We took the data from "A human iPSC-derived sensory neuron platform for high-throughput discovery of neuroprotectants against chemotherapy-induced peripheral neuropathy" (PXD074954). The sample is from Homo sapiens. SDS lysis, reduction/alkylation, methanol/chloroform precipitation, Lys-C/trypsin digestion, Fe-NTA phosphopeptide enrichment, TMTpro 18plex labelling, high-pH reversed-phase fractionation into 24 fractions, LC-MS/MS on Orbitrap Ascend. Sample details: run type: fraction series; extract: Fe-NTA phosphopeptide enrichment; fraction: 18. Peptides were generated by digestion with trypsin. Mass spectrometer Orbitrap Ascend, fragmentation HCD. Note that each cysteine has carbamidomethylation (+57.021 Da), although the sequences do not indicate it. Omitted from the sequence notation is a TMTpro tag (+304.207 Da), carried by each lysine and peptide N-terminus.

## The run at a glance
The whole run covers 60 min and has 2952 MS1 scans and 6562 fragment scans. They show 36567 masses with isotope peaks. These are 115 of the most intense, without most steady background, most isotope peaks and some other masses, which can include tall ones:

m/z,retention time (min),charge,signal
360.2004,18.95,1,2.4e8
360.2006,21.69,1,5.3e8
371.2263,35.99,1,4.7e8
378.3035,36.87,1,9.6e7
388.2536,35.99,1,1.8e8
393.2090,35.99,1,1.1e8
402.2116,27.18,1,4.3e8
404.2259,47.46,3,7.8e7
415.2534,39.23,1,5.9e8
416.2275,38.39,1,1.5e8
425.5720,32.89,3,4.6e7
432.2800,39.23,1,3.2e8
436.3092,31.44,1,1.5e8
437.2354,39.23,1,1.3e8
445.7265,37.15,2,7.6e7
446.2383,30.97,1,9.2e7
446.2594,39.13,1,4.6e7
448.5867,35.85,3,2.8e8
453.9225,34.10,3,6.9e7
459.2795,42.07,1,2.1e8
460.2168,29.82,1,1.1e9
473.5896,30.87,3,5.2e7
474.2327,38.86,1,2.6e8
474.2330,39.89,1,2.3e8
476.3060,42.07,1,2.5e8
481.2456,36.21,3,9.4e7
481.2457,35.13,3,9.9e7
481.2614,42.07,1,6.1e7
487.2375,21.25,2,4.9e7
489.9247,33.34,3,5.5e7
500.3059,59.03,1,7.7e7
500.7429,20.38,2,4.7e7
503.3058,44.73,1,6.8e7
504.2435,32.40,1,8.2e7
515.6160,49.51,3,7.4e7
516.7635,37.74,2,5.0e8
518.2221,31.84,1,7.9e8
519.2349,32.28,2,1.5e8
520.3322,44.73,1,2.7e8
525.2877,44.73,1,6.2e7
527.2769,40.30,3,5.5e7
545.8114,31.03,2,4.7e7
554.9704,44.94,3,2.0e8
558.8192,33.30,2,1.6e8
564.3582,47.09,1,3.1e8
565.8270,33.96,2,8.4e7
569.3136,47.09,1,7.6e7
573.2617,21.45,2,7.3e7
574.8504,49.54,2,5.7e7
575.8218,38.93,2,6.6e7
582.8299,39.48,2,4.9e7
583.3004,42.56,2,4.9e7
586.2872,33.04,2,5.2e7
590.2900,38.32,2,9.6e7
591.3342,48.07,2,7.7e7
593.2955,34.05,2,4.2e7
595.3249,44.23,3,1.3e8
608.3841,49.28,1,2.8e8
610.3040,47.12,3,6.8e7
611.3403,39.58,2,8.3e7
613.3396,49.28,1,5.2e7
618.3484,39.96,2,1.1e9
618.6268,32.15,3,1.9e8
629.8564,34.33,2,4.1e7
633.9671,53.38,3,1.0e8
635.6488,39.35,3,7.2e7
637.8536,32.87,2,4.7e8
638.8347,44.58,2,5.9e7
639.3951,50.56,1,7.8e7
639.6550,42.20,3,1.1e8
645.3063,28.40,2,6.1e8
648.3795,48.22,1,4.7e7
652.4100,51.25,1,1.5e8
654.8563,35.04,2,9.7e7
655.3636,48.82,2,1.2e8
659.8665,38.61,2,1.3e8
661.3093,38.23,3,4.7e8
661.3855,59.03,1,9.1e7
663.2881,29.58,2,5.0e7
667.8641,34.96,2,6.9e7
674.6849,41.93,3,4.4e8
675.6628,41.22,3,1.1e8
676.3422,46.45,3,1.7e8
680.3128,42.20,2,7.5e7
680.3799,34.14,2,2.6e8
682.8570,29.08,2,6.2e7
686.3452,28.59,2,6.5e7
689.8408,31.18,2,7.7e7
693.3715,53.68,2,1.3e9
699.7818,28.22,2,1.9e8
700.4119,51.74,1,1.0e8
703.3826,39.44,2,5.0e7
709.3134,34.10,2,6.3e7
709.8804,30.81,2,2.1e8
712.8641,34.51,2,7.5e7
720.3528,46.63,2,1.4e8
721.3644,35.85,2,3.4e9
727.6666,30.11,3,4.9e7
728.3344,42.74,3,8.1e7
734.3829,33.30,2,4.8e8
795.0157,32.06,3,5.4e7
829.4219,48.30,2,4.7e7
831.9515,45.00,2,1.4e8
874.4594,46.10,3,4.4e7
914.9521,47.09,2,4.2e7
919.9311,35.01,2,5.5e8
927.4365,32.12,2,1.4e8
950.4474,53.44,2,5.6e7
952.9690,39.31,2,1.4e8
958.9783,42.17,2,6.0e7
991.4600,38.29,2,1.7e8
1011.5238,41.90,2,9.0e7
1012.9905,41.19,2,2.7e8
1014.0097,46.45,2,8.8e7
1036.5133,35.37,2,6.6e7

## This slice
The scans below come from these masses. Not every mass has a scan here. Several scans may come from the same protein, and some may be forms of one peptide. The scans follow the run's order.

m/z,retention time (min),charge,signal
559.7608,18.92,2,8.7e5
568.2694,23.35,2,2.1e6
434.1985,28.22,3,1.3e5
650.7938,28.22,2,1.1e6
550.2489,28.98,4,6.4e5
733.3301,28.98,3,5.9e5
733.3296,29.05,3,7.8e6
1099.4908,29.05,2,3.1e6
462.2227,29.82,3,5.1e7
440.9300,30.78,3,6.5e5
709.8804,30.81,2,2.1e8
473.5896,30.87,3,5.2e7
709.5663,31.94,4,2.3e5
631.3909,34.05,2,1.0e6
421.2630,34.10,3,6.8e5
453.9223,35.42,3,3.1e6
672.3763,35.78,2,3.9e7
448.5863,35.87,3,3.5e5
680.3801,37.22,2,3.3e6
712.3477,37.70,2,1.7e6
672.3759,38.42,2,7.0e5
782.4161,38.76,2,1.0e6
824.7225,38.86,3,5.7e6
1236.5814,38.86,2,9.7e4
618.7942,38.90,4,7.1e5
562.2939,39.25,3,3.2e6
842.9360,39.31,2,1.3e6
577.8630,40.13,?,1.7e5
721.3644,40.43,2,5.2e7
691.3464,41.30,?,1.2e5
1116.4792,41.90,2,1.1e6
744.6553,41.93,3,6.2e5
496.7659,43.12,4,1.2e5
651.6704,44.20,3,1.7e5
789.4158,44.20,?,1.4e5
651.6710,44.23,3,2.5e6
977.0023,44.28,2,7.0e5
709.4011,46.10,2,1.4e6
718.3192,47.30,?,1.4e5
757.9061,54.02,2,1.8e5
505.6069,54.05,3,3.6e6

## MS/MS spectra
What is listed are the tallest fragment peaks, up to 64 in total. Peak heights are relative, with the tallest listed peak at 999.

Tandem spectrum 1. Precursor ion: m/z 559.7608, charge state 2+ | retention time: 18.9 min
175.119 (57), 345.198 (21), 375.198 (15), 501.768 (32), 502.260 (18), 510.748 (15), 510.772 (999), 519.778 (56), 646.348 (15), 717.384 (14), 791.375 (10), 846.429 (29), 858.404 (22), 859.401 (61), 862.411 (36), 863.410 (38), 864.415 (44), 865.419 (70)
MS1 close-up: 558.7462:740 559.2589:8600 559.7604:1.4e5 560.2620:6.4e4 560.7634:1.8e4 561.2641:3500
First choice: NSAS[+79.9663]AER, toss-up; NS[+79.9663]ASAER, toss-up
The fragments leave the site open.
Source protein: RNA-binding protein 15 (RBM15, Q96T37)
Fragment ions (first sequence): 175.119: y1, 375.198: y3, 510.772: precursor-H3PO4++, 646.348: b4-H3PO4, 717.384: b5-H3PO4, 846.429: b6-H3PO4

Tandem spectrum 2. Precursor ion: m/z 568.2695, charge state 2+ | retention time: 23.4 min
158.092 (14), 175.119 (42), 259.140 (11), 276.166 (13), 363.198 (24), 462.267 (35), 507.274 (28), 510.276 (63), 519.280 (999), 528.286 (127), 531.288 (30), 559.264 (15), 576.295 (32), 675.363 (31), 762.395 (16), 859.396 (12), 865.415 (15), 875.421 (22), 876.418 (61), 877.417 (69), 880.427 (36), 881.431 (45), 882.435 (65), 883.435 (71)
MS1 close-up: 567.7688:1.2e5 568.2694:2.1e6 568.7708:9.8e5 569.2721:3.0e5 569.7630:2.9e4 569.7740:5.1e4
First choice: SDS[+79.9663]VSTR, near certain
Source protein: Transmembrane gamma-carboxyglutamic acid protein 1 (PRRG1, O14668) (or a close relative)
Fragment ions: 158.092: y1-NH3, 175.119: y1, 259.140: y2-NH3, 276.166: y2, 363.198: y3, 462.267: y4, 507.274: b2, 519.280: precursor-H3PO4++, 531.288: y5-H3PO4, 559.264: precursor-H2O++, 576.295: b3-H3PO4, 675.363: b4-H3PO4, 762.395: b5-H3PO4

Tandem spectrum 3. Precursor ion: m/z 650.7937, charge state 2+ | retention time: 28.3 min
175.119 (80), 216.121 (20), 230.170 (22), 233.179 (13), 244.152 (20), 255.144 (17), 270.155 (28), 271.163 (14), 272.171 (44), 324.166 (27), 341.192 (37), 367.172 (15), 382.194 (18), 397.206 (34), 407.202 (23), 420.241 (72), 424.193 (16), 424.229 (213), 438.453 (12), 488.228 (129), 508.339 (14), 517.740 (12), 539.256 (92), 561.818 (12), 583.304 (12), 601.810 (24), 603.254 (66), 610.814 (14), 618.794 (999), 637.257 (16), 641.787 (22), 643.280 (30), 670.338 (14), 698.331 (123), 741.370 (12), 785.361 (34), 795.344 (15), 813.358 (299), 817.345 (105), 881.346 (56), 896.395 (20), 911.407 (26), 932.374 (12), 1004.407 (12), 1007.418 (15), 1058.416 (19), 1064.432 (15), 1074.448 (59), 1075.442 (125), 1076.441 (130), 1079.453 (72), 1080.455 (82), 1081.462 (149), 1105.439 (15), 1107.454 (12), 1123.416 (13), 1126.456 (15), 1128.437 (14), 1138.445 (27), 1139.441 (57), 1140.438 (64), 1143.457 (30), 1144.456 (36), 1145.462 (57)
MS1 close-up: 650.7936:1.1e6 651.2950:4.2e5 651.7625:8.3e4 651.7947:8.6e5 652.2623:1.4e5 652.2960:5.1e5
First choice: DYDDM[+15.9949]S[-18.0106]PR, very likely
Source protein: Heterogeneous nuclear ribonucleoprotein K (HNRNPK, P61978)
Fragment ions: 175.119: y1, 255.144: y2-NH3, 272.171: y2, 324.166: y3-NH3, 341.192: y3, 420.241: b1, 424.229: y4-CH4SO, 488.228: y4, 539.256: y5-CH4SO, 583.304: b2, 603.254: y5, 618.794: precursor-CH4SO++, 641.787: precursor-H2O++, 670.338: a3, 698.331: b3, 785.361: a4, 795.344: b4-H2O, 813.358: b4, 817.345: y7-CH4SO, 881.346: y7, 896.395: b5-CH4SO, 1126.456: b7

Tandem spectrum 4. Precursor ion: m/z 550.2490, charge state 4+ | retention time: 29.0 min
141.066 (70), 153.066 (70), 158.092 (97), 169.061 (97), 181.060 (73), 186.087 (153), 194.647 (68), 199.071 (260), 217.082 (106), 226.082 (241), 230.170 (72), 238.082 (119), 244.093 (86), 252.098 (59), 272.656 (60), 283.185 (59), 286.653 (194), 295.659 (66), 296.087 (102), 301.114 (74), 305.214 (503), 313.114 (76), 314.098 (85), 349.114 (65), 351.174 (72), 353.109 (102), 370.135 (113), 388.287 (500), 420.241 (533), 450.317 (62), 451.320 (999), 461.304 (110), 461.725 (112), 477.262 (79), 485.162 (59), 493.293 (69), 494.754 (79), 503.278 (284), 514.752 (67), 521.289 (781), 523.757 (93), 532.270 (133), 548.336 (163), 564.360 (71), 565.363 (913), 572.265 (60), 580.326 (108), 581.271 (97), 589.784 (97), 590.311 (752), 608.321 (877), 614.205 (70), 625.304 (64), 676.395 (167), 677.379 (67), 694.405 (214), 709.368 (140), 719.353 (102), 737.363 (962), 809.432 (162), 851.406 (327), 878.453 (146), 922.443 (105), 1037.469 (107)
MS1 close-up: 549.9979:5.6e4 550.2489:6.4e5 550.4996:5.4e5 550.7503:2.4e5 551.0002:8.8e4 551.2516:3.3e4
First choice: DTSENADGQS[+79.9663]DENK, near certain
Source protein: Matrin-3 (MATR3, P43243)
Fragment ions: 158.092: internal NA-CO, 186.087: internal NA, 199.071: internal SE-H2O, 217.082: internal SE, 226.082: internal EN-H2O, 244.093: internal EN, 283.185: y2++, 301.114: internal NAD, 305.214: intact tag, 420.241: b1, 451.320: y1, 493.293: a2, 503.278: b2-H2O, 521.289: b2, 532.270: y7-H3PO4++, 548.336: y2-NH3, 565.363: y2, 580.326: a3, 589.784: y8-H3PO4++, 590.311: b3-H2O, 608.321: b3, 625.304: y9-H3PO4++, 676.395: y3-H2O, 677.379: y3-NH3, 694.405: y3, 709.368: a4, 719.353: b4-H2O, 737.363: b4, 809.432: y4, 851.406: b5, 878.453: y5-H3PO4, 922.443: b6, 1037.469: b7

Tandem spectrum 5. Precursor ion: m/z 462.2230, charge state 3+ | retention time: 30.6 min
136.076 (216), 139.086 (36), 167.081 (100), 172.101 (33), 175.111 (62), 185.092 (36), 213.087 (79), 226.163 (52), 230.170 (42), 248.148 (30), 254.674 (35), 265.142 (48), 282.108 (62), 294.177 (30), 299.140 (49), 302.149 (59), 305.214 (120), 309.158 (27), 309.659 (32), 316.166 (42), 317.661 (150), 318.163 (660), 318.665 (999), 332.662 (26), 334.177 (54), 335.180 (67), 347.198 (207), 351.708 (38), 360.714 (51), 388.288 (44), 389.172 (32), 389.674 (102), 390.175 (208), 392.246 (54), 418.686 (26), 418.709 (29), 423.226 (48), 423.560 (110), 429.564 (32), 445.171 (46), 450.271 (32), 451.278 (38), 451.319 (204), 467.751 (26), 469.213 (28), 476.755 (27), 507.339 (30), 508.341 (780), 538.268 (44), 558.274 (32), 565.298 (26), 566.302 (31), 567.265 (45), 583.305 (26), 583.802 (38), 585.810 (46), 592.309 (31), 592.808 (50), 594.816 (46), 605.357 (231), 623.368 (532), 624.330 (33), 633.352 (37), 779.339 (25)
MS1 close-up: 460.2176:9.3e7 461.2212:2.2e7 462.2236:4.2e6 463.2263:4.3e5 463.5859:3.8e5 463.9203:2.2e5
First choice: no reliable match

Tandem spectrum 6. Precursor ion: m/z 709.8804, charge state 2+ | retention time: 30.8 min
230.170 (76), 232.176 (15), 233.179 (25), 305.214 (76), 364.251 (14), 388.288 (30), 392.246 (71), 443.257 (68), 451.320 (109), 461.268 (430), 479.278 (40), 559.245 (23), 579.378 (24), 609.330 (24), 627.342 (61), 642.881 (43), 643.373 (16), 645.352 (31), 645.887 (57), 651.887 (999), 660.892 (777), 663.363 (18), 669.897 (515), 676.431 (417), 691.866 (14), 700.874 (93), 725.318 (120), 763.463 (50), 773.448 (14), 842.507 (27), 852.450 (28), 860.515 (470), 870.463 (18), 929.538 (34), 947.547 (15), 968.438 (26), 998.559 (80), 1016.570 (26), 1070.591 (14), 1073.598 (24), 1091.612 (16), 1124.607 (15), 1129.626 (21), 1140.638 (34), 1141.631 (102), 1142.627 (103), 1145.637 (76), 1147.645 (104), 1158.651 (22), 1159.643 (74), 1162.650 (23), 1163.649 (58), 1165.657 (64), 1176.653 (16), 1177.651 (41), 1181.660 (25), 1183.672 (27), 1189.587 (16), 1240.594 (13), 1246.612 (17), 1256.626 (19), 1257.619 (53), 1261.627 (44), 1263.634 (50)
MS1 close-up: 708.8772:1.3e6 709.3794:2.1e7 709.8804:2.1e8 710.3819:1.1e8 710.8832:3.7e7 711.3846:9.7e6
First choice: SS[+79.9663]PSPQK, very likely
Source protein: Ubiquitin carboxyl-terminal hydrolase 31 (USP31, Q70CQ4) (or a close relative)
Fragment ions: 305.214: intact tag, 364.251: a1, 392.246: b1, 451.320: y1, 461.268: b2-H3PO4, 559.245: b2, 579.378: y2, 645.352: b4-H3PO4, 660.892: precursor-H3PO4++, 676.431: y3, 700.874: precursor-H2O++, 725.318: b4-H2O, 763.463: y4, 842.507: y5-H2O, 860.515: y5, 870.463: b6-H3PO4, 929.538: y6-H3PO4, 968.438: b6

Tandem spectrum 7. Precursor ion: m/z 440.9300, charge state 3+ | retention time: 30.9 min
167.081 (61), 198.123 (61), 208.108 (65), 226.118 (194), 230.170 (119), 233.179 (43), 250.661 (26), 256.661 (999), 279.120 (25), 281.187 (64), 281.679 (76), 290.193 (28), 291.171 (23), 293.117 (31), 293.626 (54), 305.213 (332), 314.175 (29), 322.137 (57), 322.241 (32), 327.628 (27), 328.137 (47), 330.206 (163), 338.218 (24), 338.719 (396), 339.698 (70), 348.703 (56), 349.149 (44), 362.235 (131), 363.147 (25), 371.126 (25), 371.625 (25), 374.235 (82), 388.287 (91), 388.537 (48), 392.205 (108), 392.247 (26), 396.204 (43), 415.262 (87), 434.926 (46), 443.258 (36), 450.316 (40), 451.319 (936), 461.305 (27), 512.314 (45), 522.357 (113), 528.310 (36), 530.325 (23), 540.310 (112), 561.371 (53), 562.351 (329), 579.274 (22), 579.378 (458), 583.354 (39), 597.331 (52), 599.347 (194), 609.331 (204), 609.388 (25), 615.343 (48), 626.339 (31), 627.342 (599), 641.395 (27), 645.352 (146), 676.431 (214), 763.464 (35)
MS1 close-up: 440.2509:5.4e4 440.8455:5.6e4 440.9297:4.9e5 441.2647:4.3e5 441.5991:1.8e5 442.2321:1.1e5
Compared with scan 6, the neutral mass is about 97.98 Da lighter. Recurring here: scan 6's b1, y1, y2, y3 and y4.
First choice: SS[-18.0106]PSPQK, likely; S[-18.0106]SPSPQK, long shot
The fragments leave the site open.
Source protein: Ubiquitin carboxyl-terminal hydrolase 31 (USP31, Q70CQ4) (or a close relative)
Fragment ions (first sequence): 167.081: internal S[-18.0106]P, 198.123: internal PQ-CO, 226.118: internal PQ, 281.679: y2-NH3++, 290.193: y2++, 305.213: intact tag, 330.206: y3-NH3++, 338.719: y3++, 392.247: b1, 434.926: precursor-H2O+++, 443.258: b2-H2O, 451.319: y1, 530.325: a3, 540.310: b3-H2O, 561.371: y2-H2O, 562.351: y2-NH3, 579.378: y2, 627.342: b4-H2O, 645.352: b4, 676.431: y3, 763.464: y4

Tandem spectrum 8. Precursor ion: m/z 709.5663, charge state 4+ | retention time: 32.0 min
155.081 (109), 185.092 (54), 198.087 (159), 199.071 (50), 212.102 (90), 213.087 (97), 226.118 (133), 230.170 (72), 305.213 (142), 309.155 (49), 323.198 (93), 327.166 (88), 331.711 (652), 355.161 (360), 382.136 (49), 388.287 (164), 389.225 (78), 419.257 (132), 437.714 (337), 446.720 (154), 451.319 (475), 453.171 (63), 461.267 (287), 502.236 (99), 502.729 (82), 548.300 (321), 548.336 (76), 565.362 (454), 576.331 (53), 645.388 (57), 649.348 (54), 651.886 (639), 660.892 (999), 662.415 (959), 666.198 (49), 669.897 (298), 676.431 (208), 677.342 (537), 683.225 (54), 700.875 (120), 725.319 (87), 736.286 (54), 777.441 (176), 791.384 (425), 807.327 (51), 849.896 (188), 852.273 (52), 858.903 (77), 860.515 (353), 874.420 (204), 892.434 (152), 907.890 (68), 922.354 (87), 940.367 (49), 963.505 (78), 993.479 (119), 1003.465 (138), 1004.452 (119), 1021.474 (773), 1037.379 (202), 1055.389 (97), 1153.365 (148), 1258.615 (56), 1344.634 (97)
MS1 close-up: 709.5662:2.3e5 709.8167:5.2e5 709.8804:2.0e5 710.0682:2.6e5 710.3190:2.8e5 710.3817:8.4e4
First choice: NEENTEPGAES[+79.9663]SENADDPNK, toss-up; NEENTEPGAESS[+79.9663]ENADDPNK, toss-up
The fragments leave the site open.
Source protein: Matrin-3 (MATR3, P43243)
Fragment ions (first sequence): 155.081: internal PG, 185.092: internal DP-CO, 212.102: internal PN, 213.087: internal DP, 226.118: internal PGA, 305.213: intact tag, 323.198: y3-NH3++, 331.711: y3++, 355.161: internal EPGA, 389.225: y4++, 419.257: b1, 451.319: y1, 548.300: b2, 548.336: y2-NH3, 565.362: y2, 645.388: y3-NH3, 649.348: a3, 662.415: y3, 677.342: b3, 777.441: y4, 791.384: b4, 858.903: y14-H3PO4++, 874.420: b5-H2O, 892.434: b5, 907.890: y14++, 963.505: y6, 993.479: a6, 1003.465: b6-H2O, 1004.452: b6-NH3, 1021.474: b6

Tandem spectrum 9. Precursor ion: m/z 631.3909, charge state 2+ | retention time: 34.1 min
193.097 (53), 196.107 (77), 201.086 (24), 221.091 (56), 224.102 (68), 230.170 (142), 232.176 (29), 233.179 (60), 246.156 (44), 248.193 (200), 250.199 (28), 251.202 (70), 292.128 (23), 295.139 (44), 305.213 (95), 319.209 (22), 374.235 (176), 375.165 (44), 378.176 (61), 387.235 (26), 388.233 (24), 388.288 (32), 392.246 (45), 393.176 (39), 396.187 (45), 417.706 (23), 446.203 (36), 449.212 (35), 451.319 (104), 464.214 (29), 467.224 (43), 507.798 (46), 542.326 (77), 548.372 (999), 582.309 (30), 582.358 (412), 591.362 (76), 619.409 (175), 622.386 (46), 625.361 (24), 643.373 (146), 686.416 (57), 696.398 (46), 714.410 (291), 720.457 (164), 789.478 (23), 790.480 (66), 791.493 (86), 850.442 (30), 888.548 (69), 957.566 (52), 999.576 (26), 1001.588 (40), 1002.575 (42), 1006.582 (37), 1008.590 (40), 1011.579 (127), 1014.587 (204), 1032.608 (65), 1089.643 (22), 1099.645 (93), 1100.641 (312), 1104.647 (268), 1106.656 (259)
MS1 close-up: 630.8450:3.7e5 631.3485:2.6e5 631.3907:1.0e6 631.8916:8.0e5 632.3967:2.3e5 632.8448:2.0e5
First choice: T[-18.0106]PGTAPK, very likely
Source protein: Immunoglobulin-like domain-containing receptor 2 (ILDR2, Q71H61)
Fragment ions: 305.213: intact tag, 451.319: y1, 542.326: b3, 548.372: y2, 619.409: y3, 622.386: precursor-H2O++, 625.361: b4-H2O, 643.373: b4, 686.416: a5, 696.398: b5-H2O, 714.410: b5, 720.457: y4

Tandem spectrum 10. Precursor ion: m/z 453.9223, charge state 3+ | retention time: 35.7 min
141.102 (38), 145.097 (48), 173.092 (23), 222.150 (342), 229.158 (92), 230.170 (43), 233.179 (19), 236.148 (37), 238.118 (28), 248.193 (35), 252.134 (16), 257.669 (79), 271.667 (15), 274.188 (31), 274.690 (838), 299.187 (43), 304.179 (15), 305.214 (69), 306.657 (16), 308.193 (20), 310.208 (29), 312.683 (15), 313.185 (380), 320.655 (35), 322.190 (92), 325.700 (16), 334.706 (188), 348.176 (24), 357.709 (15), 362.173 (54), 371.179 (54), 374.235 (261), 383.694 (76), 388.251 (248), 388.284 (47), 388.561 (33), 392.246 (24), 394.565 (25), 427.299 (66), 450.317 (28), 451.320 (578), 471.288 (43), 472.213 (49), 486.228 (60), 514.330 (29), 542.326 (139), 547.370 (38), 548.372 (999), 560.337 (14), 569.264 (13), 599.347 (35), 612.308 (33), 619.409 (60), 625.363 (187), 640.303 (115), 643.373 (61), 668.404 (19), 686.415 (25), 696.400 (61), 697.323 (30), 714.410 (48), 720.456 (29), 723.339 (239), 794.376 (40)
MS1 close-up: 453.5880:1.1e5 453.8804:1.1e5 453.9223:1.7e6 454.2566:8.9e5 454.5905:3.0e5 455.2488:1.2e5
First choice: S[+79.9663]PATAPK, very likely
Fragment ions: 145.097: internal AT-CO, 173.092: internal AT, 274.690: y2++, 305.214: intact tag, 310.208: y3++, 451.320: y1, 471.288: b2-H3PO4, 472.213: b1, 542.326: b3-H3PO4, 548.372: y2, 569.264: b2, 612.308: a3, 619.409: y3, 640.303: b3, 643.373: b4-H3PO4, 714.410: b5-H3PO4, 720.456: y4, 723.339: b4-H2O, 794.376: b5-H2O

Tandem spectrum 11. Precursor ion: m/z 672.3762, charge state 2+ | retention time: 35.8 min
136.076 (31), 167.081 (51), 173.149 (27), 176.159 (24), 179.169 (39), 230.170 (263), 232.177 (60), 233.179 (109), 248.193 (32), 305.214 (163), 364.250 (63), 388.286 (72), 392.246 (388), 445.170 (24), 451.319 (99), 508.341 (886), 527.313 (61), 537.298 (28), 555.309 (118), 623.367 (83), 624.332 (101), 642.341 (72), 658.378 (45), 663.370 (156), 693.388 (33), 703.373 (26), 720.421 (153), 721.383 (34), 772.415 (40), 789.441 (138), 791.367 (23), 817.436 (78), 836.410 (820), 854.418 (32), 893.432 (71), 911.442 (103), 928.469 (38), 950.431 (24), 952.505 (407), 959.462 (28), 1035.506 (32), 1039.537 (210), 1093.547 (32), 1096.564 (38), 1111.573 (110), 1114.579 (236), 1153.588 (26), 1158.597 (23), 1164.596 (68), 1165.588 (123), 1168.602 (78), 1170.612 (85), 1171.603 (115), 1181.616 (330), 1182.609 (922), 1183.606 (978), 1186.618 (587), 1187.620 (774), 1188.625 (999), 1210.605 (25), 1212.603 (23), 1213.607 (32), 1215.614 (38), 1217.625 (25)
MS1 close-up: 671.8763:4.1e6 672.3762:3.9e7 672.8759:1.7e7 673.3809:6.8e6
First choice: SYS[-18.0106]PDGK, very likely
Source protein: Matrin-3 (MATR3, P43243)
Fragment ions: 136.076: imm(Y), 305.214: intact tag, 364.250: a1, 392.246: b1, 445.170: internal YS[-18.0106]PD, 451.319: y1, 508.341: y2, 527.313: a2, 537.298: b2-H2O, 555.309: b2, 623.367: y3, 624.332: b3, 663.370: precursor-H2O++, 693.388: a4, 703.373: b4-H2O, 720.421: y4, 721.383: b4, 772.415: y5-NH3, 789.441: y5, 836.410: b5, 893.432: b6, 952.505: y6

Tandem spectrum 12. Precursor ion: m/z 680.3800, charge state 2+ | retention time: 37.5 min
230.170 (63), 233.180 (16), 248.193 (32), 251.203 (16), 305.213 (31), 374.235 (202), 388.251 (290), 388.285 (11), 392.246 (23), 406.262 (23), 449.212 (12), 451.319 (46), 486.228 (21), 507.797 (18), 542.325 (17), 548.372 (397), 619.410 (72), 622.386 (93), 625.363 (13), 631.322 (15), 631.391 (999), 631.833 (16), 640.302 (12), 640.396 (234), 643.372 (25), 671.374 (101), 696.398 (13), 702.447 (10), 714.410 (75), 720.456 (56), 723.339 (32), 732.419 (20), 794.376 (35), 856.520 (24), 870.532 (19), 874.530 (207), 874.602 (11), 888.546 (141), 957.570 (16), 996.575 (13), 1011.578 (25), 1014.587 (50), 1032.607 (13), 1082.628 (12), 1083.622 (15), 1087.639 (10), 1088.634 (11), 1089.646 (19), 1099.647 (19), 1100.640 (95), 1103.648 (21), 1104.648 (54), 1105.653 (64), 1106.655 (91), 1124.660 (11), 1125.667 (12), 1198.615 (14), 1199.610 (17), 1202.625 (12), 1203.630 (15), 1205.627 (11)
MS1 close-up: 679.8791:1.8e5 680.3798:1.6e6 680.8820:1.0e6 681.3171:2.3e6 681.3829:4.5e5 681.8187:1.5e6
Against scan 9, the neutral mass is about 97.98 Da heavier. Shared peaks include scan 9's y1, y2, y3 and y4. Shifted by that mass: that scan's b3 to 640.302.
First choice: T[+79.9663]PGTAPK, near certain
Source protein: Immunoglobulin-like domain-containing receptor 2 (ILDR2, Q71H61)
Fragment ions: 305.213: intact tag, 451.319: y1, 486.228: b1, 542.325: b3-H3PO4, 548.372: y2, 619.410: y3, 631.391: precursor-H3PO4++, 640.302: b3, 643.372: b4-H3PO4, 671.374: precursor-H2O++, 702.447: y4-H2O, 714.410: b5-H3PO4, 720.456: y4, 723.339: b4-H2O, 794.376: b5-H2O, 856.520: y6-H2O, 874.530: y6

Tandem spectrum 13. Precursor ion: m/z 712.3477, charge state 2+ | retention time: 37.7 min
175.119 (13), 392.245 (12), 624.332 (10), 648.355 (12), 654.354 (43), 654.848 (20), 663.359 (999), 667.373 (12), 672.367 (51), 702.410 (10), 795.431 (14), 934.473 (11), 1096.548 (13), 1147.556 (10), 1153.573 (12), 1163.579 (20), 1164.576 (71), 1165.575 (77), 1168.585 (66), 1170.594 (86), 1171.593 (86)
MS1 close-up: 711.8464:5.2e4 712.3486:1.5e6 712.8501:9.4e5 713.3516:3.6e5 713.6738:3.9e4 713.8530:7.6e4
First choice: SFQQS[+79.9663]SLSR, toss-up; SFQQSS[+79.9663]LSR, long shot; SFQQSSLS[+79.9663]R, long shot
The fragments leave the site open.
Source protein: Matrin-3 (MATR3, P43243)
Fragment ions (first sequence): 175.119: y1, 392.245: b1, 663.359: precursor-H3PO4++, 667.373: b3, 795.431: b4, 934.473: y8-H3PO4

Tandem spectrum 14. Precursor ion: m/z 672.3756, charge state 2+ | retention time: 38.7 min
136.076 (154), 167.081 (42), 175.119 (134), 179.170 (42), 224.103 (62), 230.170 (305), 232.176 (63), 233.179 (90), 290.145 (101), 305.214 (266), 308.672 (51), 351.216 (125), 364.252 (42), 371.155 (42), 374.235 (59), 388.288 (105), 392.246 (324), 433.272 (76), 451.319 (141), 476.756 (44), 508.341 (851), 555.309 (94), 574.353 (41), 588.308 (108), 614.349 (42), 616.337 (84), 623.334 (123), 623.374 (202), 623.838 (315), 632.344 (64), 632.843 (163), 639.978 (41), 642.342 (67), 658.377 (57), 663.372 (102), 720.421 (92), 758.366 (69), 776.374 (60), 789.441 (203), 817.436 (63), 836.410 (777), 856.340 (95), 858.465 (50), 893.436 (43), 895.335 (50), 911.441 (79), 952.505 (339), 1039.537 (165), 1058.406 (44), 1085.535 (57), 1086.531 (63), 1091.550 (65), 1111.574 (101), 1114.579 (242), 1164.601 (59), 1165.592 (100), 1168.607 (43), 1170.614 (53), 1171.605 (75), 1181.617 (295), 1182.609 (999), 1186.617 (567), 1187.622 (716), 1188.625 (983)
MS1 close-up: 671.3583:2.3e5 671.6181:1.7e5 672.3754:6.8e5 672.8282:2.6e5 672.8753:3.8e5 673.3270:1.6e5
The same precursor as scan 11, but 3 min later. Recurring here: that scan's b5, b6, y1, y2, y3, y4, y5 and y6.
First choice: SYS[-18.0106]PDGK, very likely
Source protein: Matrin-3 (MATR3, P43243)
Fragment ions: 136.076: imm(Y), 305.214: intact tag, 364.252: a1, 392.246: b1, 451.319: y1, 476.756: y6++, 508.341: y2, 555.309: b2, 623.374: y3, 663.372: precursor-H2O++, 720.421: y4, 789.441: y5, 836.410: b5, 893.436: b6, 952.505: y6

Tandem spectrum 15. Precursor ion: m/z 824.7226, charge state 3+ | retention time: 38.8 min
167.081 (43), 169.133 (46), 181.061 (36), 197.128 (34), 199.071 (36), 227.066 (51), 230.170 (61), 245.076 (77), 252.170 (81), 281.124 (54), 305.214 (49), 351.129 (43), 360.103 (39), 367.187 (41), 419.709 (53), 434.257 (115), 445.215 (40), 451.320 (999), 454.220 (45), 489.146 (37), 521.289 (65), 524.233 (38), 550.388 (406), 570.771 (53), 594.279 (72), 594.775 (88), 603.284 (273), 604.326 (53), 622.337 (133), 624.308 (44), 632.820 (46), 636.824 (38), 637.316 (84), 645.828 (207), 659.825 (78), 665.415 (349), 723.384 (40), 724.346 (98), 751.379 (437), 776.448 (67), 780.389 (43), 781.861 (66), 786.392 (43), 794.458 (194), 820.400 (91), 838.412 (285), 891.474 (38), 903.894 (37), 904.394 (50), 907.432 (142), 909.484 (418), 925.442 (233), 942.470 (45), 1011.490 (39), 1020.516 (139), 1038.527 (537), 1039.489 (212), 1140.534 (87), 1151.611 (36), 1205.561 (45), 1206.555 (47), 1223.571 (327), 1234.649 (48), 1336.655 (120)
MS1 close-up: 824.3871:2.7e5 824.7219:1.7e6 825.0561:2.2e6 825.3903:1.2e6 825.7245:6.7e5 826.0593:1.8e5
First choice: ESTESSNTT[+79.9663]IEDEDVK, near certain
Source protein: Calcium/calmodulin-dependent protein kinase type II subunit delta (CAMK2D, Q13557)
Fragment ions: 227.066: internal ED-H2O, 245.076: internal ED, 305.214: intact tag, 360.103: internal DED, 434.257: b1, 451.320: y1, 489.146: internal EDED, 521.289: b2, 550.388: y2, 604.326: b3-H2O, 622.337: b3, 665.415: y3, 723.384: a4, 751.379: b4, 776.448: y4-H2O, 794.458: y4, 820.400: b5-H2O, 838.412: b5, 891.474: y5-H2O, 907.432: b6-H2O, 909.484: y5, 925.442: b6, 1011.490: a7, 1020.516: y6-H2O, 1038.527: y6, 1039.489: b7, 1140.534: b8, 1151.611: y7, 1223.571: b9-H3PO4, 1234.649: y8-H3PO4, 1336.655: b10-H3PO4

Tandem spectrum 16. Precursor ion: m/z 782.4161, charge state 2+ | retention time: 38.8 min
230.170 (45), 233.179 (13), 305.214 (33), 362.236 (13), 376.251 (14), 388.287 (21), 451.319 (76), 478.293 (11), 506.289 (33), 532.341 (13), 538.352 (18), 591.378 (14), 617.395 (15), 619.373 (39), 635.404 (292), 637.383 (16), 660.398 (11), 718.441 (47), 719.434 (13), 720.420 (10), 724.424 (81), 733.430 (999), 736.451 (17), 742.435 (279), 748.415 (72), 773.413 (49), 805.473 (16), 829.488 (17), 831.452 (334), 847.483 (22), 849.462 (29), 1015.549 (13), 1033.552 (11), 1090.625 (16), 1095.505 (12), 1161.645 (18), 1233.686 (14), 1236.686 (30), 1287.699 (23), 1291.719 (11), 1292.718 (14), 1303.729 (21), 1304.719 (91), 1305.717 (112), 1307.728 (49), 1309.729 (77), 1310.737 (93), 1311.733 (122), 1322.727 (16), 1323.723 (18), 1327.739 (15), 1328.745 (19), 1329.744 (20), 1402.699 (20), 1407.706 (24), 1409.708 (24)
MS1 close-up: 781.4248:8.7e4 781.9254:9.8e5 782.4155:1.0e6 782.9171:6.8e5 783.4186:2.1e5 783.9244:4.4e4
First choice: GGSLET[+79.9663]PSK, near certain
Source protein: Immunoglobulin-like domain-containing receptor 2 (ILDR2, Q71H61)
Fragment ions: 305.214: intact tag, 362.236: b1, 451.319: y1, 478.293: a3, 506.289: b3, 538.352: y2, 591.378: a4, 617.395: y3-H2O, 619.373: b4, 635.404: y3, 718.441: y4-H3PO4, 720.420: a5, 733.430: precursor-H3PO4++, 748.415: b5, 773.413: precursor-H2O++, 831.452: b6-H3PO4, 847.483: y5-H3PO4, 1095.505: b8-H2O

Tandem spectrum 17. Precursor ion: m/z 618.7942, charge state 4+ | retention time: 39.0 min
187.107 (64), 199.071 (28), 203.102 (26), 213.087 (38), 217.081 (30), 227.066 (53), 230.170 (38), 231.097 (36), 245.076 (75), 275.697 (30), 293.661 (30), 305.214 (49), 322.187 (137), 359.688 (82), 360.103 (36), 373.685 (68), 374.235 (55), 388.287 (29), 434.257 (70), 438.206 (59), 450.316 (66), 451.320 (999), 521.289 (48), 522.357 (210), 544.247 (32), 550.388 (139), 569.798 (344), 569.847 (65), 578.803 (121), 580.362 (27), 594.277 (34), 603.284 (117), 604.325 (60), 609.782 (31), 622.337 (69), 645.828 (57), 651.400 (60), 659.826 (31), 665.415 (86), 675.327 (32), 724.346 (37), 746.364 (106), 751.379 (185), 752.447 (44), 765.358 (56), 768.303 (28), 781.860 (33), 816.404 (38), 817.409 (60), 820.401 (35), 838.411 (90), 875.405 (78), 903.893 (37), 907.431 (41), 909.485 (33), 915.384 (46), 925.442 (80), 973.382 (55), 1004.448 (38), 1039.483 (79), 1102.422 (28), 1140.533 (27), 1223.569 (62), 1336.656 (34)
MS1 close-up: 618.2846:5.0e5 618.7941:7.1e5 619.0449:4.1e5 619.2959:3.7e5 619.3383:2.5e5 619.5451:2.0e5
Same neutral mass as scan 15, at another charge and at about the same time. Shared peaks include that scan's b5, b6, b7, b8, y1, y2, y3 and y5.
First choice: ESTESSNTT[+79.9663]IEDEDVK, very likely; ESTESSNT[+79.9663]TIEDEDVK, long shot
The fragments leave the site open.
Source protein: Calcium/calmodulin-dependent protein kinase type II subunit delta (CAMK2D, Q13557)
Fragment ions (first sequence): 199.071: internal ES-H2O, 203.102: internal TE-CO, 213.087: internal TE-H2O, 217.081: internal ES, 227.066: internal ED-H2O, 231.097: internal TE, 245.076: internal ED, 275.697: y2++, 305.214: intact tag, 360.103: internal DED, 434.257: b1, 451.320: y1, 521.289: b2, 550.388: y2, 604.325: b3-H2O, 622.337: b3, 665.415: y3, 751.379: b4, 765.358: y10-H2O++, 820.401: b5-H2O, 838.411: b5, 907.431: b6-H2O, 909.485: y5, 925.442: b6, 1039.483: b7, 1140.533: b8, 1223.569: b9-H3PO4, 1336.656: b10-H3PO4

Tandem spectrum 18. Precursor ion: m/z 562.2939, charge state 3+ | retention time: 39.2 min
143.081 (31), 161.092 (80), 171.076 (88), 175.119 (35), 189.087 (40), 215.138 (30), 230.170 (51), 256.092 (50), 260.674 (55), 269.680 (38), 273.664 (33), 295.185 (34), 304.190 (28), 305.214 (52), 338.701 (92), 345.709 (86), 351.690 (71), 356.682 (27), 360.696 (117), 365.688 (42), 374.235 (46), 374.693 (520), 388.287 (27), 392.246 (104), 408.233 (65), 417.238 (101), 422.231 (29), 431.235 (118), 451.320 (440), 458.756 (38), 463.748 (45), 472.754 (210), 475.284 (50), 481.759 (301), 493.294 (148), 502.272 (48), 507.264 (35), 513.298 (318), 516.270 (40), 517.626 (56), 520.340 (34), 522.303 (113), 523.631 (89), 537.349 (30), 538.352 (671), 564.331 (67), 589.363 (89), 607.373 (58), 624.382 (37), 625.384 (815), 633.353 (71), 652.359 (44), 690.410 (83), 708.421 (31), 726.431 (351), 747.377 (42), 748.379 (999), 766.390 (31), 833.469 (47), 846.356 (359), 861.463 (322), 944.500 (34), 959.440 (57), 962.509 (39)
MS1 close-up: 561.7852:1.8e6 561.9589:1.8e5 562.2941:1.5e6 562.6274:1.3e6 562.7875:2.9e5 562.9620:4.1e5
First choice: STAS[+79.9663]DLTSSK, near certain
Source protein: Pleckstrin homology domain-containing family M member 2 (PLEKHM2, Q8IWE5)
Fragment ions: 161.092: internal TS-CO, 171.076: internal TS-H2O, 189.087: internal TS, 215.138: internal LT, 260.674: y2-H2O++, 269.680: y2++, 304.190: y3-H2O++, 305.214: intact tag, 392.246: b1, 451.320: y1, 475.284: b2-H2O, 493.294: b2, 520.340: y2-H2O, 538.352: y2, 564.331: b3, 607.373: y3-H2O, 625.384: y3, 633.353: b4-H3PO4, 708.421: y4-H2O, 726.431: y4, 748.379: b5-H3PO4, 846.356: b5, 861.463: b6-H3PO4, 959.440: b6, 962.509: b7-H3PO4

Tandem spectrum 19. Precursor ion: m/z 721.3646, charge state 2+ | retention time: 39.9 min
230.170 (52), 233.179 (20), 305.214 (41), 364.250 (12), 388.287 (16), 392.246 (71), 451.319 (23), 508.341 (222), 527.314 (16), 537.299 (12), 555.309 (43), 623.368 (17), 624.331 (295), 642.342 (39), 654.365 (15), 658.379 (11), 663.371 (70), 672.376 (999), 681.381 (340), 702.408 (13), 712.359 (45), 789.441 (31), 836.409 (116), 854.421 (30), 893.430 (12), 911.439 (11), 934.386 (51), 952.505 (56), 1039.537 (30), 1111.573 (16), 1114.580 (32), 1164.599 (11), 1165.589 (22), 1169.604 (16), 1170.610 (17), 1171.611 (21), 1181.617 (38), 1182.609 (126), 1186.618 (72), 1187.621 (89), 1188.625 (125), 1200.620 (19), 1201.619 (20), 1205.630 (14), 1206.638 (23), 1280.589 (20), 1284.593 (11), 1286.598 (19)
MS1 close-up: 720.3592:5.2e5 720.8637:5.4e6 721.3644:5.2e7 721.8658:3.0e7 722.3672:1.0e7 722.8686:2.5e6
Against scan 11, this peptide measures about 97.98 Da heavier. Shared peaks include scan 11's b1, b2, y1, y2 and y3. Moved by the same mass: that scan's b5 to 934.386.
First choice: SYS[+79.9663]PDGK, near certain
Source protein: Matrin-3 (MATR3, P43243)
Fragment ions: 305.214: intact tag, 364.250: a1, 392.246: b1, 451.319: y1, 508.341: y2, 527.314: a2, 537.299: b2-H2O, 555.309: b2, 623.368: y3, 624.331: b3-H3PO4, 672.376: precursor-H3PO4++, 702.408: y4-H2O, 712.359: precursor-H2O++, 789.441: y5-H3PO4, 836.409: b5-H3PO4, 893.430: b6-H3PO4, 934.386: b5, 952.505: y6-H3PO4

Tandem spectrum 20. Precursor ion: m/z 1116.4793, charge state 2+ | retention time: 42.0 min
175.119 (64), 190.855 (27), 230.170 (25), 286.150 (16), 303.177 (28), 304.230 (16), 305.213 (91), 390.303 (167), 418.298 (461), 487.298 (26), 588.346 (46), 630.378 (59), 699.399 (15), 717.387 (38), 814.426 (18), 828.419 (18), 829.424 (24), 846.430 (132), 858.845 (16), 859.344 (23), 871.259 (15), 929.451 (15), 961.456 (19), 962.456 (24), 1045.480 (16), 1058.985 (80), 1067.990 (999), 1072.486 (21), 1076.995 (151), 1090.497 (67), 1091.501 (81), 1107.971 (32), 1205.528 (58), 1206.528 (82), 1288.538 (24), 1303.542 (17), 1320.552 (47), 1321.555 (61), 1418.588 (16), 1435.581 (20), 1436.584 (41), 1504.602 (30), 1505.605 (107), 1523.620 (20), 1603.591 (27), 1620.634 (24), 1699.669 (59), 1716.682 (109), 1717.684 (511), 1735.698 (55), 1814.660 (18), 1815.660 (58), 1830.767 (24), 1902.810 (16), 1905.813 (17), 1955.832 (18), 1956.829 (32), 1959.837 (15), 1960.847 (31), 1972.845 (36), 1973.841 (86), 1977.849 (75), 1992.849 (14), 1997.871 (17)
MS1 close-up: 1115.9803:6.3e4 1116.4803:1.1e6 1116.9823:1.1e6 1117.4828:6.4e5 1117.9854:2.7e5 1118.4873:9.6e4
First choice: LPDS[+79.9663]DDDEDEETAIQR, near certain
Source protein: Abscission/NoCut checkpoint regulator (ZFYVE19, Q96K21)
Fragment ions: 175.119: y1, 286.150: y2-NH3, 303.177: y2, 305.213: intact tag, 390.303: a1, 418.298: b1, 487.298: y4, 588.346: y5, 630.378: b3, 699.399: b4-H3PO4, 717.387: y6, 814.426: b5-H3PO4, 828.419: y7-H2O, 846.430: y7, 858.845: y15-H3PO4++, 859.344: y15-H3PO4++ isotope, 929.451: b6-H3PO4, 961.456: y8, 1072.486: y9-H2O, 1090.497: y9, 1091.501: y9 isotope, 1107.971: precursor-NH3++, 1205.528: y10, 1206.528: y10 isotope, 1288.538: b9-H3PO4, 1320.552: y11, 1321.555: y11 isotope, 1435.581: y12, 1504.602: y13-H3PO4, 1716.682: y15-H3PO4, 1814.660: y15

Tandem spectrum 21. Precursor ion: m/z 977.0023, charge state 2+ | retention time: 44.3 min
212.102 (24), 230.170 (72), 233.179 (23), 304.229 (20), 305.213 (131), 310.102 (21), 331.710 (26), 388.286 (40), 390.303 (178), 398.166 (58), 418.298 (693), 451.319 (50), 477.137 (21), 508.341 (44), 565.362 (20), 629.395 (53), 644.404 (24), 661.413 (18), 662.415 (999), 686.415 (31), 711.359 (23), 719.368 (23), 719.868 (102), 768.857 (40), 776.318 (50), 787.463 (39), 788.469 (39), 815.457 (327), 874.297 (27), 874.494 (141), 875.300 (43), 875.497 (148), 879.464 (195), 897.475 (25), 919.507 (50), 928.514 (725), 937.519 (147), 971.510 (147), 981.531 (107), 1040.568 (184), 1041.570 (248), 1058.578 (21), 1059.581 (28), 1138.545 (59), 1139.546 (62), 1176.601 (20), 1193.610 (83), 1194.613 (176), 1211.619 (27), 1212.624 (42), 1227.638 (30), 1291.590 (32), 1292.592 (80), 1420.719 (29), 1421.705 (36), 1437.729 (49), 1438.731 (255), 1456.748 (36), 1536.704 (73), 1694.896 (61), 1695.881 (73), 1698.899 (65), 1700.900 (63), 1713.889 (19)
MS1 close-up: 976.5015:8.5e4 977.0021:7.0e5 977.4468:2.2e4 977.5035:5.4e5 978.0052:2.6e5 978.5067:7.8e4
First choice: LPNGEPS[+79.9663]PDPGGK, near certain
Source protein: TSC22 domain family protein 4 (TSC22D4, Q9Y3Q8)
Fragment ions: 212.102: internal PN, 305.213: intact tag, 390.303: a1, 398.166: internal PNGE, 418.298: b1, 451.319: y1, 477.137: internal PS[+79.9663]PD, 508.341: y2, 565.362: y3, 629.395: b3, 644.404: y4-H2O, 662.415: y4, 686.415: b4, 719.368: y12-H3PO4++, 787.463: a5, 788.469: a5 isotope, 815.457: b5, 874.494: y6, 875.497: y6 isotope, 981.531: b7-H3PO4, 1040.568: y8-H3PO4, 1138.545: y8, 1139.546: y8 isotope, 1193.610: b9-H3PO4, 1291.590: b9, 1437.729: y12-H3PO4

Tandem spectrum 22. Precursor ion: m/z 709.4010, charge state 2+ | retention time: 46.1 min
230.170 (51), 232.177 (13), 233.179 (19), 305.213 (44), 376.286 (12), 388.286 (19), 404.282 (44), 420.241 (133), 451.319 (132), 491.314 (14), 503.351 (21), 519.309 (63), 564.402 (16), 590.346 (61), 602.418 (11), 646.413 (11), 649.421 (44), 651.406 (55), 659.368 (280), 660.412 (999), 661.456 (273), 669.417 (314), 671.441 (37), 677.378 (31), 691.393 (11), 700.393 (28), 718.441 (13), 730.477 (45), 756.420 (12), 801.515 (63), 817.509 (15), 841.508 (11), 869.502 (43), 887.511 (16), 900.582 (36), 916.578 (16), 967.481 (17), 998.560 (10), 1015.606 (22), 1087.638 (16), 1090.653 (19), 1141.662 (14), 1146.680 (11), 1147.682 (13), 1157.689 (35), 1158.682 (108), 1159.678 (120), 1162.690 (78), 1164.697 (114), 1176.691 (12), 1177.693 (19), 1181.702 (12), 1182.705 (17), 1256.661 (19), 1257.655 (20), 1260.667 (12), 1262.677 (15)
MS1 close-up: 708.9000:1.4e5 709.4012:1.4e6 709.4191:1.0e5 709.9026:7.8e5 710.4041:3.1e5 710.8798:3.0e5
First choice: DVAS[+79.9663]PLK, near certain
Source protein: Nucleoporin NUP188 (NUP188, Q5SRE5)
Fragment ions: 305.213: intact tag, 420.241: b1, 451.319: y1, 491.314: a2, 519.309: b2, 564.402: y2, 590.346: b3, 659.368: b4-H3PO4, 660.412: precursor-H3PO4++, 661.456: y3, 700.393: precursor-H2O++, 730.477: y4-H3PO4, 756.420: b5-H3PO4, 801.515: y5-H3PO4, 869.502: b6-H3PO4, 900.582: y6-H3PO4, 967.481: b6, 998.560: y6

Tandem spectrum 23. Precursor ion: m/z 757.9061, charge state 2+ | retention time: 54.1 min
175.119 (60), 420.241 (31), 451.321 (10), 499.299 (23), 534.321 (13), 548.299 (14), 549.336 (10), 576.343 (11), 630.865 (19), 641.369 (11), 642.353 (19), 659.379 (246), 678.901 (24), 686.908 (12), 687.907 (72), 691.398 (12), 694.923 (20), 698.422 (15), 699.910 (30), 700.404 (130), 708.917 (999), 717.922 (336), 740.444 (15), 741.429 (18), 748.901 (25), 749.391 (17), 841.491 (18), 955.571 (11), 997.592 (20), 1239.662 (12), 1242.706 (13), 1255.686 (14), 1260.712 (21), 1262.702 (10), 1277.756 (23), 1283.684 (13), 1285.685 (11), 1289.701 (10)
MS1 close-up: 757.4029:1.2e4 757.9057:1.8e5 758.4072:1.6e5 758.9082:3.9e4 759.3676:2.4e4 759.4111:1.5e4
First choice: DRT[+79.9663]PPLLYR, near certain
Source protein: RNA-binding protein 15 (RBM15, Q96T37)
Fragment ions: 175.119: y1, 420.241: b1, 499.299: y8-H3PO4++, 548.299: y8++, 576.343: b2, 659.379: b3-H3PO4, 708.917: precursor-H3PO4++, 741.429: y6-NH3, 748.901: precursor-H2O++, 749.391: precursor-NH3++, 841.491: y7-H3PO4, 997.592: y8-H3PO4, 1242.706: b8-H3PO4

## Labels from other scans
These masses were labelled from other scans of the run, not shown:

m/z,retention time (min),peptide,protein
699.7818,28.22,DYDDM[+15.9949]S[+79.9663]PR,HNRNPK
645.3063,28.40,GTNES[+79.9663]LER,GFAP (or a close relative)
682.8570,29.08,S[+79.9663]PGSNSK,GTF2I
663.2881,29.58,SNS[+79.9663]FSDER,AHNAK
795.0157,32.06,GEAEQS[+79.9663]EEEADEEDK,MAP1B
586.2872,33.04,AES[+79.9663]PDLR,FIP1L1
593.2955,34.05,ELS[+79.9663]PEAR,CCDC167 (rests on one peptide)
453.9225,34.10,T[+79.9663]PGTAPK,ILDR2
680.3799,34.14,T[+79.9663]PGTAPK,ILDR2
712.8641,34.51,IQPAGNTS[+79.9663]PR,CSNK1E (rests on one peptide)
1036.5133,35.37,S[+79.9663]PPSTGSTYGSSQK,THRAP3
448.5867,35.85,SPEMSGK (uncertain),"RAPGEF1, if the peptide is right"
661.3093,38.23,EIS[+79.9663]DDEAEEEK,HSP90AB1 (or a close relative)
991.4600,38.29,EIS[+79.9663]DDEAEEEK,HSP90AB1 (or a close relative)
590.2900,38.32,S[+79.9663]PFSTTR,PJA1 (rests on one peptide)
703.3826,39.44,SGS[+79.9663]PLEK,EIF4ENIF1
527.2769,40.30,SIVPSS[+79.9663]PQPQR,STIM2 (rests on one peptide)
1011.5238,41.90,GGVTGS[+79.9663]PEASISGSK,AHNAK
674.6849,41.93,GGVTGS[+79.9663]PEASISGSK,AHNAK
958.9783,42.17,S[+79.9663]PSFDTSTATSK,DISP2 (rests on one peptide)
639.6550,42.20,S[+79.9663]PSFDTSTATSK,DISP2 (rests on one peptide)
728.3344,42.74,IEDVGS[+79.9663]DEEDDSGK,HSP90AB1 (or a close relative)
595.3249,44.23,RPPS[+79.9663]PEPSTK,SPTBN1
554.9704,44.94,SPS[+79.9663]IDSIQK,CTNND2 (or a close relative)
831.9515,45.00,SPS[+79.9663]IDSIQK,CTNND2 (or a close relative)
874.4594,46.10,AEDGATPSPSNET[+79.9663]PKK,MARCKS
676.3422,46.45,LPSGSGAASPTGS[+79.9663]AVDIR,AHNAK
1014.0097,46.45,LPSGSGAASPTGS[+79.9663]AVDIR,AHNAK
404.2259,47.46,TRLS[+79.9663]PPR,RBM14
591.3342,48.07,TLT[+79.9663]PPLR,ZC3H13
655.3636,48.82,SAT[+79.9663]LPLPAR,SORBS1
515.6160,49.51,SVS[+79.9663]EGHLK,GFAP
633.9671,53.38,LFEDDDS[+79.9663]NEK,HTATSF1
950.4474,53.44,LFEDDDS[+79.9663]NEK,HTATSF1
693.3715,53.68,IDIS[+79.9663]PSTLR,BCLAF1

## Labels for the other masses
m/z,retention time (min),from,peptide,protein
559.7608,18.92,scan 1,NSAS[+79.9663]AER (site uncertain),RBM15
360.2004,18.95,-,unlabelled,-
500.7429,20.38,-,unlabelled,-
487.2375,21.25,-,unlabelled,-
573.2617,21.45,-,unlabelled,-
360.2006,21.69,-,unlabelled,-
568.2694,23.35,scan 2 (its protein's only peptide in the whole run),SDS[+79.9663]VSTR,PRRG1 (or a close relative) (rests on one peptide)
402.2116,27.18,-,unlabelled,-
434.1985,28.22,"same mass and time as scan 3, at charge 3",DYDDM[+15.9949]S[-18.0106]PR,HNRNPK
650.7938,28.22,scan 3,DYDDM[+15.9949]S[-18.0106]PR,HNRNPK
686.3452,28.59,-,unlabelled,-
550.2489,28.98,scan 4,DTSENADGQS[+79.9663]DENK,MATR3
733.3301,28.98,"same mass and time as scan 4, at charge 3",DTSENADGQS[+79.9663]DENK,MATR3
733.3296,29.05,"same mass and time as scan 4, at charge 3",DTSENADGQS[+79.9663]DENK,MATR3
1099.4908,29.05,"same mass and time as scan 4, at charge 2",DTSENADGQS[+79.9663]DENK,MATR3
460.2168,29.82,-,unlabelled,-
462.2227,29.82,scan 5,unlabelled,-
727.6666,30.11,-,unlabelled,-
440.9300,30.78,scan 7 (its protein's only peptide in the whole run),SS[-18.0106]PSPQK (site uncertain),USP31 (or a close relative) (rests on one peptide)
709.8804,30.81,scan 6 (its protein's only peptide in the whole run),SS[+79.9663]PSPQK,USP31 (or a close relative) (rests on one peptide)
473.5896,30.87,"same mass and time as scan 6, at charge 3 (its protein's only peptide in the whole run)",SS[+79.9663]PSPQK,USP31 (or a close relative) (rests on one peptide)
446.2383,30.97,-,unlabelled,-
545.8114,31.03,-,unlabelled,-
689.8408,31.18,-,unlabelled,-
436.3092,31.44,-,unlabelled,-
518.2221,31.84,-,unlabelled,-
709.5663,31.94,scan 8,NEENTEPGAES[+79.9663]SENADDPNK (site uncertain),MATR3
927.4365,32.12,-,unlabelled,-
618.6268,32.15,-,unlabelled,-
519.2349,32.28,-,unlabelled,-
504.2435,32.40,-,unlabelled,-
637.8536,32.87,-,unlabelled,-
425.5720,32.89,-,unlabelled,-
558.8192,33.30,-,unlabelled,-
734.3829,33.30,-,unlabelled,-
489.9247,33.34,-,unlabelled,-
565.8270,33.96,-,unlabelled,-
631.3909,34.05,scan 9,T[-18.0106]PGTAPK,ILDR2
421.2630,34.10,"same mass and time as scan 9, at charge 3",T[-18.0106]PGTAPK,ILDR2
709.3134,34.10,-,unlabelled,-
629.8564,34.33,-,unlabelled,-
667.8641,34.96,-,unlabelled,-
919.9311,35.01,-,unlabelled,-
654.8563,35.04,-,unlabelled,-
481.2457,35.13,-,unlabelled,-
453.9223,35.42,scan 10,S[+79.9663]PATAPK,-
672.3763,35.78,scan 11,SYS[-18.0106]PDGK,MATR3
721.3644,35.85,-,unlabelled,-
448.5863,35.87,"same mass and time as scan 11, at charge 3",SYS[-18.0106]PDGK,MATR3
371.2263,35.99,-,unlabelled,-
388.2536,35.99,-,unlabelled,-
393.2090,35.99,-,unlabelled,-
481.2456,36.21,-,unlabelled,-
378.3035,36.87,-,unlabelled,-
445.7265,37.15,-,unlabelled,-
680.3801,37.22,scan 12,T[+79.9663]PGTAPK,ILDR2
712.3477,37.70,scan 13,SFQQS[+79.9663]SLSR (site uncertain),MATR3
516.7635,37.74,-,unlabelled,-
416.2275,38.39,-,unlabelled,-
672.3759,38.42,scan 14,SYS[-18.0106]PDGK,MATR3
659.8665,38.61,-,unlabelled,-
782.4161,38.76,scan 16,GGSLET[+79.9663]PSK,ILDR2
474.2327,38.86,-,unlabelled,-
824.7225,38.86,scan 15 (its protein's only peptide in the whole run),ESTESSNTT[+79.9663]IEDEDVK,CAMK2D (rests on one peptide)
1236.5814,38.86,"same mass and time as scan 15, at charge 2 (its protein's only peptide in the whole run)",ESTESSNTT[+79.9663]IEDEDVK,CAMK2D (rests on one peptide)
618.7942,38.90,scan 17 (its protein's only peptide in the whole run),ESTESSNTT[+79.9663]IEDEDVK (site uncertain),CAMK2D (rests on one peptide)
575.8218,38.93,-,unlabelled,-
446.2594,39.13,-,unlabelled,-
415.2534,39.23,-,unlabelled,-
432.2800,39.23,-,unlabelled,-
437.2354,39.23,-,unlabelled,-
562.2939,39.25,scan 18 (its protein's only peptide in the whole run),STAS[+79.9663]DLTSSK,PLEKHM2 (rests on one peptide)
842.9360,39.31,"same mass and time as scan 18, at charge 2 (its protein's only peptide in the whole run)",STAS[+79.9663]DLTSSK,PLEKHM2 (rests on one peptide)
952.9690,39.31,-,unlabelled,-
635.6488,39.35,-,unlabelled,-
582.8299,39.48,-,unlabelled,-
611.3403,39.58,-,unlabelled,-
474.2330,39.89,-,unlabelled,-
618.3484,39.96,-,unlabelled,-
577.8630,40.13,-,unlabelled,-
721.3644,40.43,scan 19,SYS[+79.9663]PDGK,MATR3
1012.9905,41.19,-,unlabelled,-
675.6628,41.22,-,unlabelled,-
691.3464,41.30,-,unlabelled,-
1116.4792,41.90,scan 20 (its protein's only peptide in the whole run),LPDS[+79.9663]DDDEDEETAIQR,ZFYVE19 (rests on one peptide)
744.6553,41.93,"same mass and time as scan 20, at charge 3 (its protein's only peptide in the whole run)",LPDS[+79.9663]DDDEDEETAIQR,ZFYVE19 (rests on one peptide)
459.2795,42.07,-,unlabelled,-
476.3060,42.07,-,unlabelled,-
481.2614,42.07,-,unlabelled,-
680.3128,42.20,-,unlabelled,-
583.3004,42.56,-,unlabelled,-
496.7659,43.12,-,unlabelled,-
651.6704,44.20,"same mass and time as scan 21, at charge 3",LPNGEPS[+79.9663]PDPGGK,TSC22D4
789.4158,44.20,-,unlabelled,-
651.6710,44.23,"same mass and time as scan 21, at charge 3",LPNGEPS[+79.9663]PDPGGK,TSC22D4
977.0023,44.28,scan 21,LPNGEPS[+79.9663]PDPGGK,TSC22D4
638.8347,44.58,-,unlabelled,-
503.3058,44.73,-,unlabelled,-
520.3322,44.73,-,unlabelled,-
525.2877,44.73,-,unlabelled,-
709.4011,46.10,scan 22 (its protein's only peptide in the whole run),DVAS[+79.9663]PLK,NUP188 (rests on one peptide)
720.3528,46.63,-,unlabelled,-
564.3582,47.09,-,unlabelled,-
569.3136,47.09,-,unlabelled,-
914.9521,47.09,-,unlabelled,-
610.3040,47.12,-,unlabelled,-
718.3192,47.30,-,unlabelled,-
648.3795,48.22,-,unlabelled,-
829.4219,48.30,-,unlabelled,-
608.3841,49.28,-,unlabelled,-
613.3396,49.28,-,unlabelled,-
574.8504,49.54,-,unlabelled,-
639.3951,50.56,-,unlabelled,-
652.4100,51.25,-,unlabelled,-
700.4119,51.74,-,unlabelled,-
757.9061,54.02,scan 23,DRT[+79.9663]PPLLYR,RBM15
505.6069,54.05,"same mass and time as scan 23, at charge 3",DRT[+79.9663]PPLLYR,RBM15
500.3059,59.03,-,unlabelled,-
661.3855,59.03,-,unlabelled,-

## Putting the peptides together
- Scans 1 and 23: 2 peptides of RNA-binding protein 15 (RBM15, Q96T37). These scans cover residues 566-574 and 721-727 of its 977 residues.
- Scans 4, 8, 11, 13, 14 and 19: 4 peptides of Matrin-3 (MATR3, P43243). These scans cover residues 4-12, 596-602 and 737-770 of its 847 residues.
- Scans 9, 12 and 16: 2 peptides of Immunoglobulin-like domain-containing receptor 2 (ILDR2, Q71H61). These scans cover residues 517-523 and 545-553 of its 639 residues.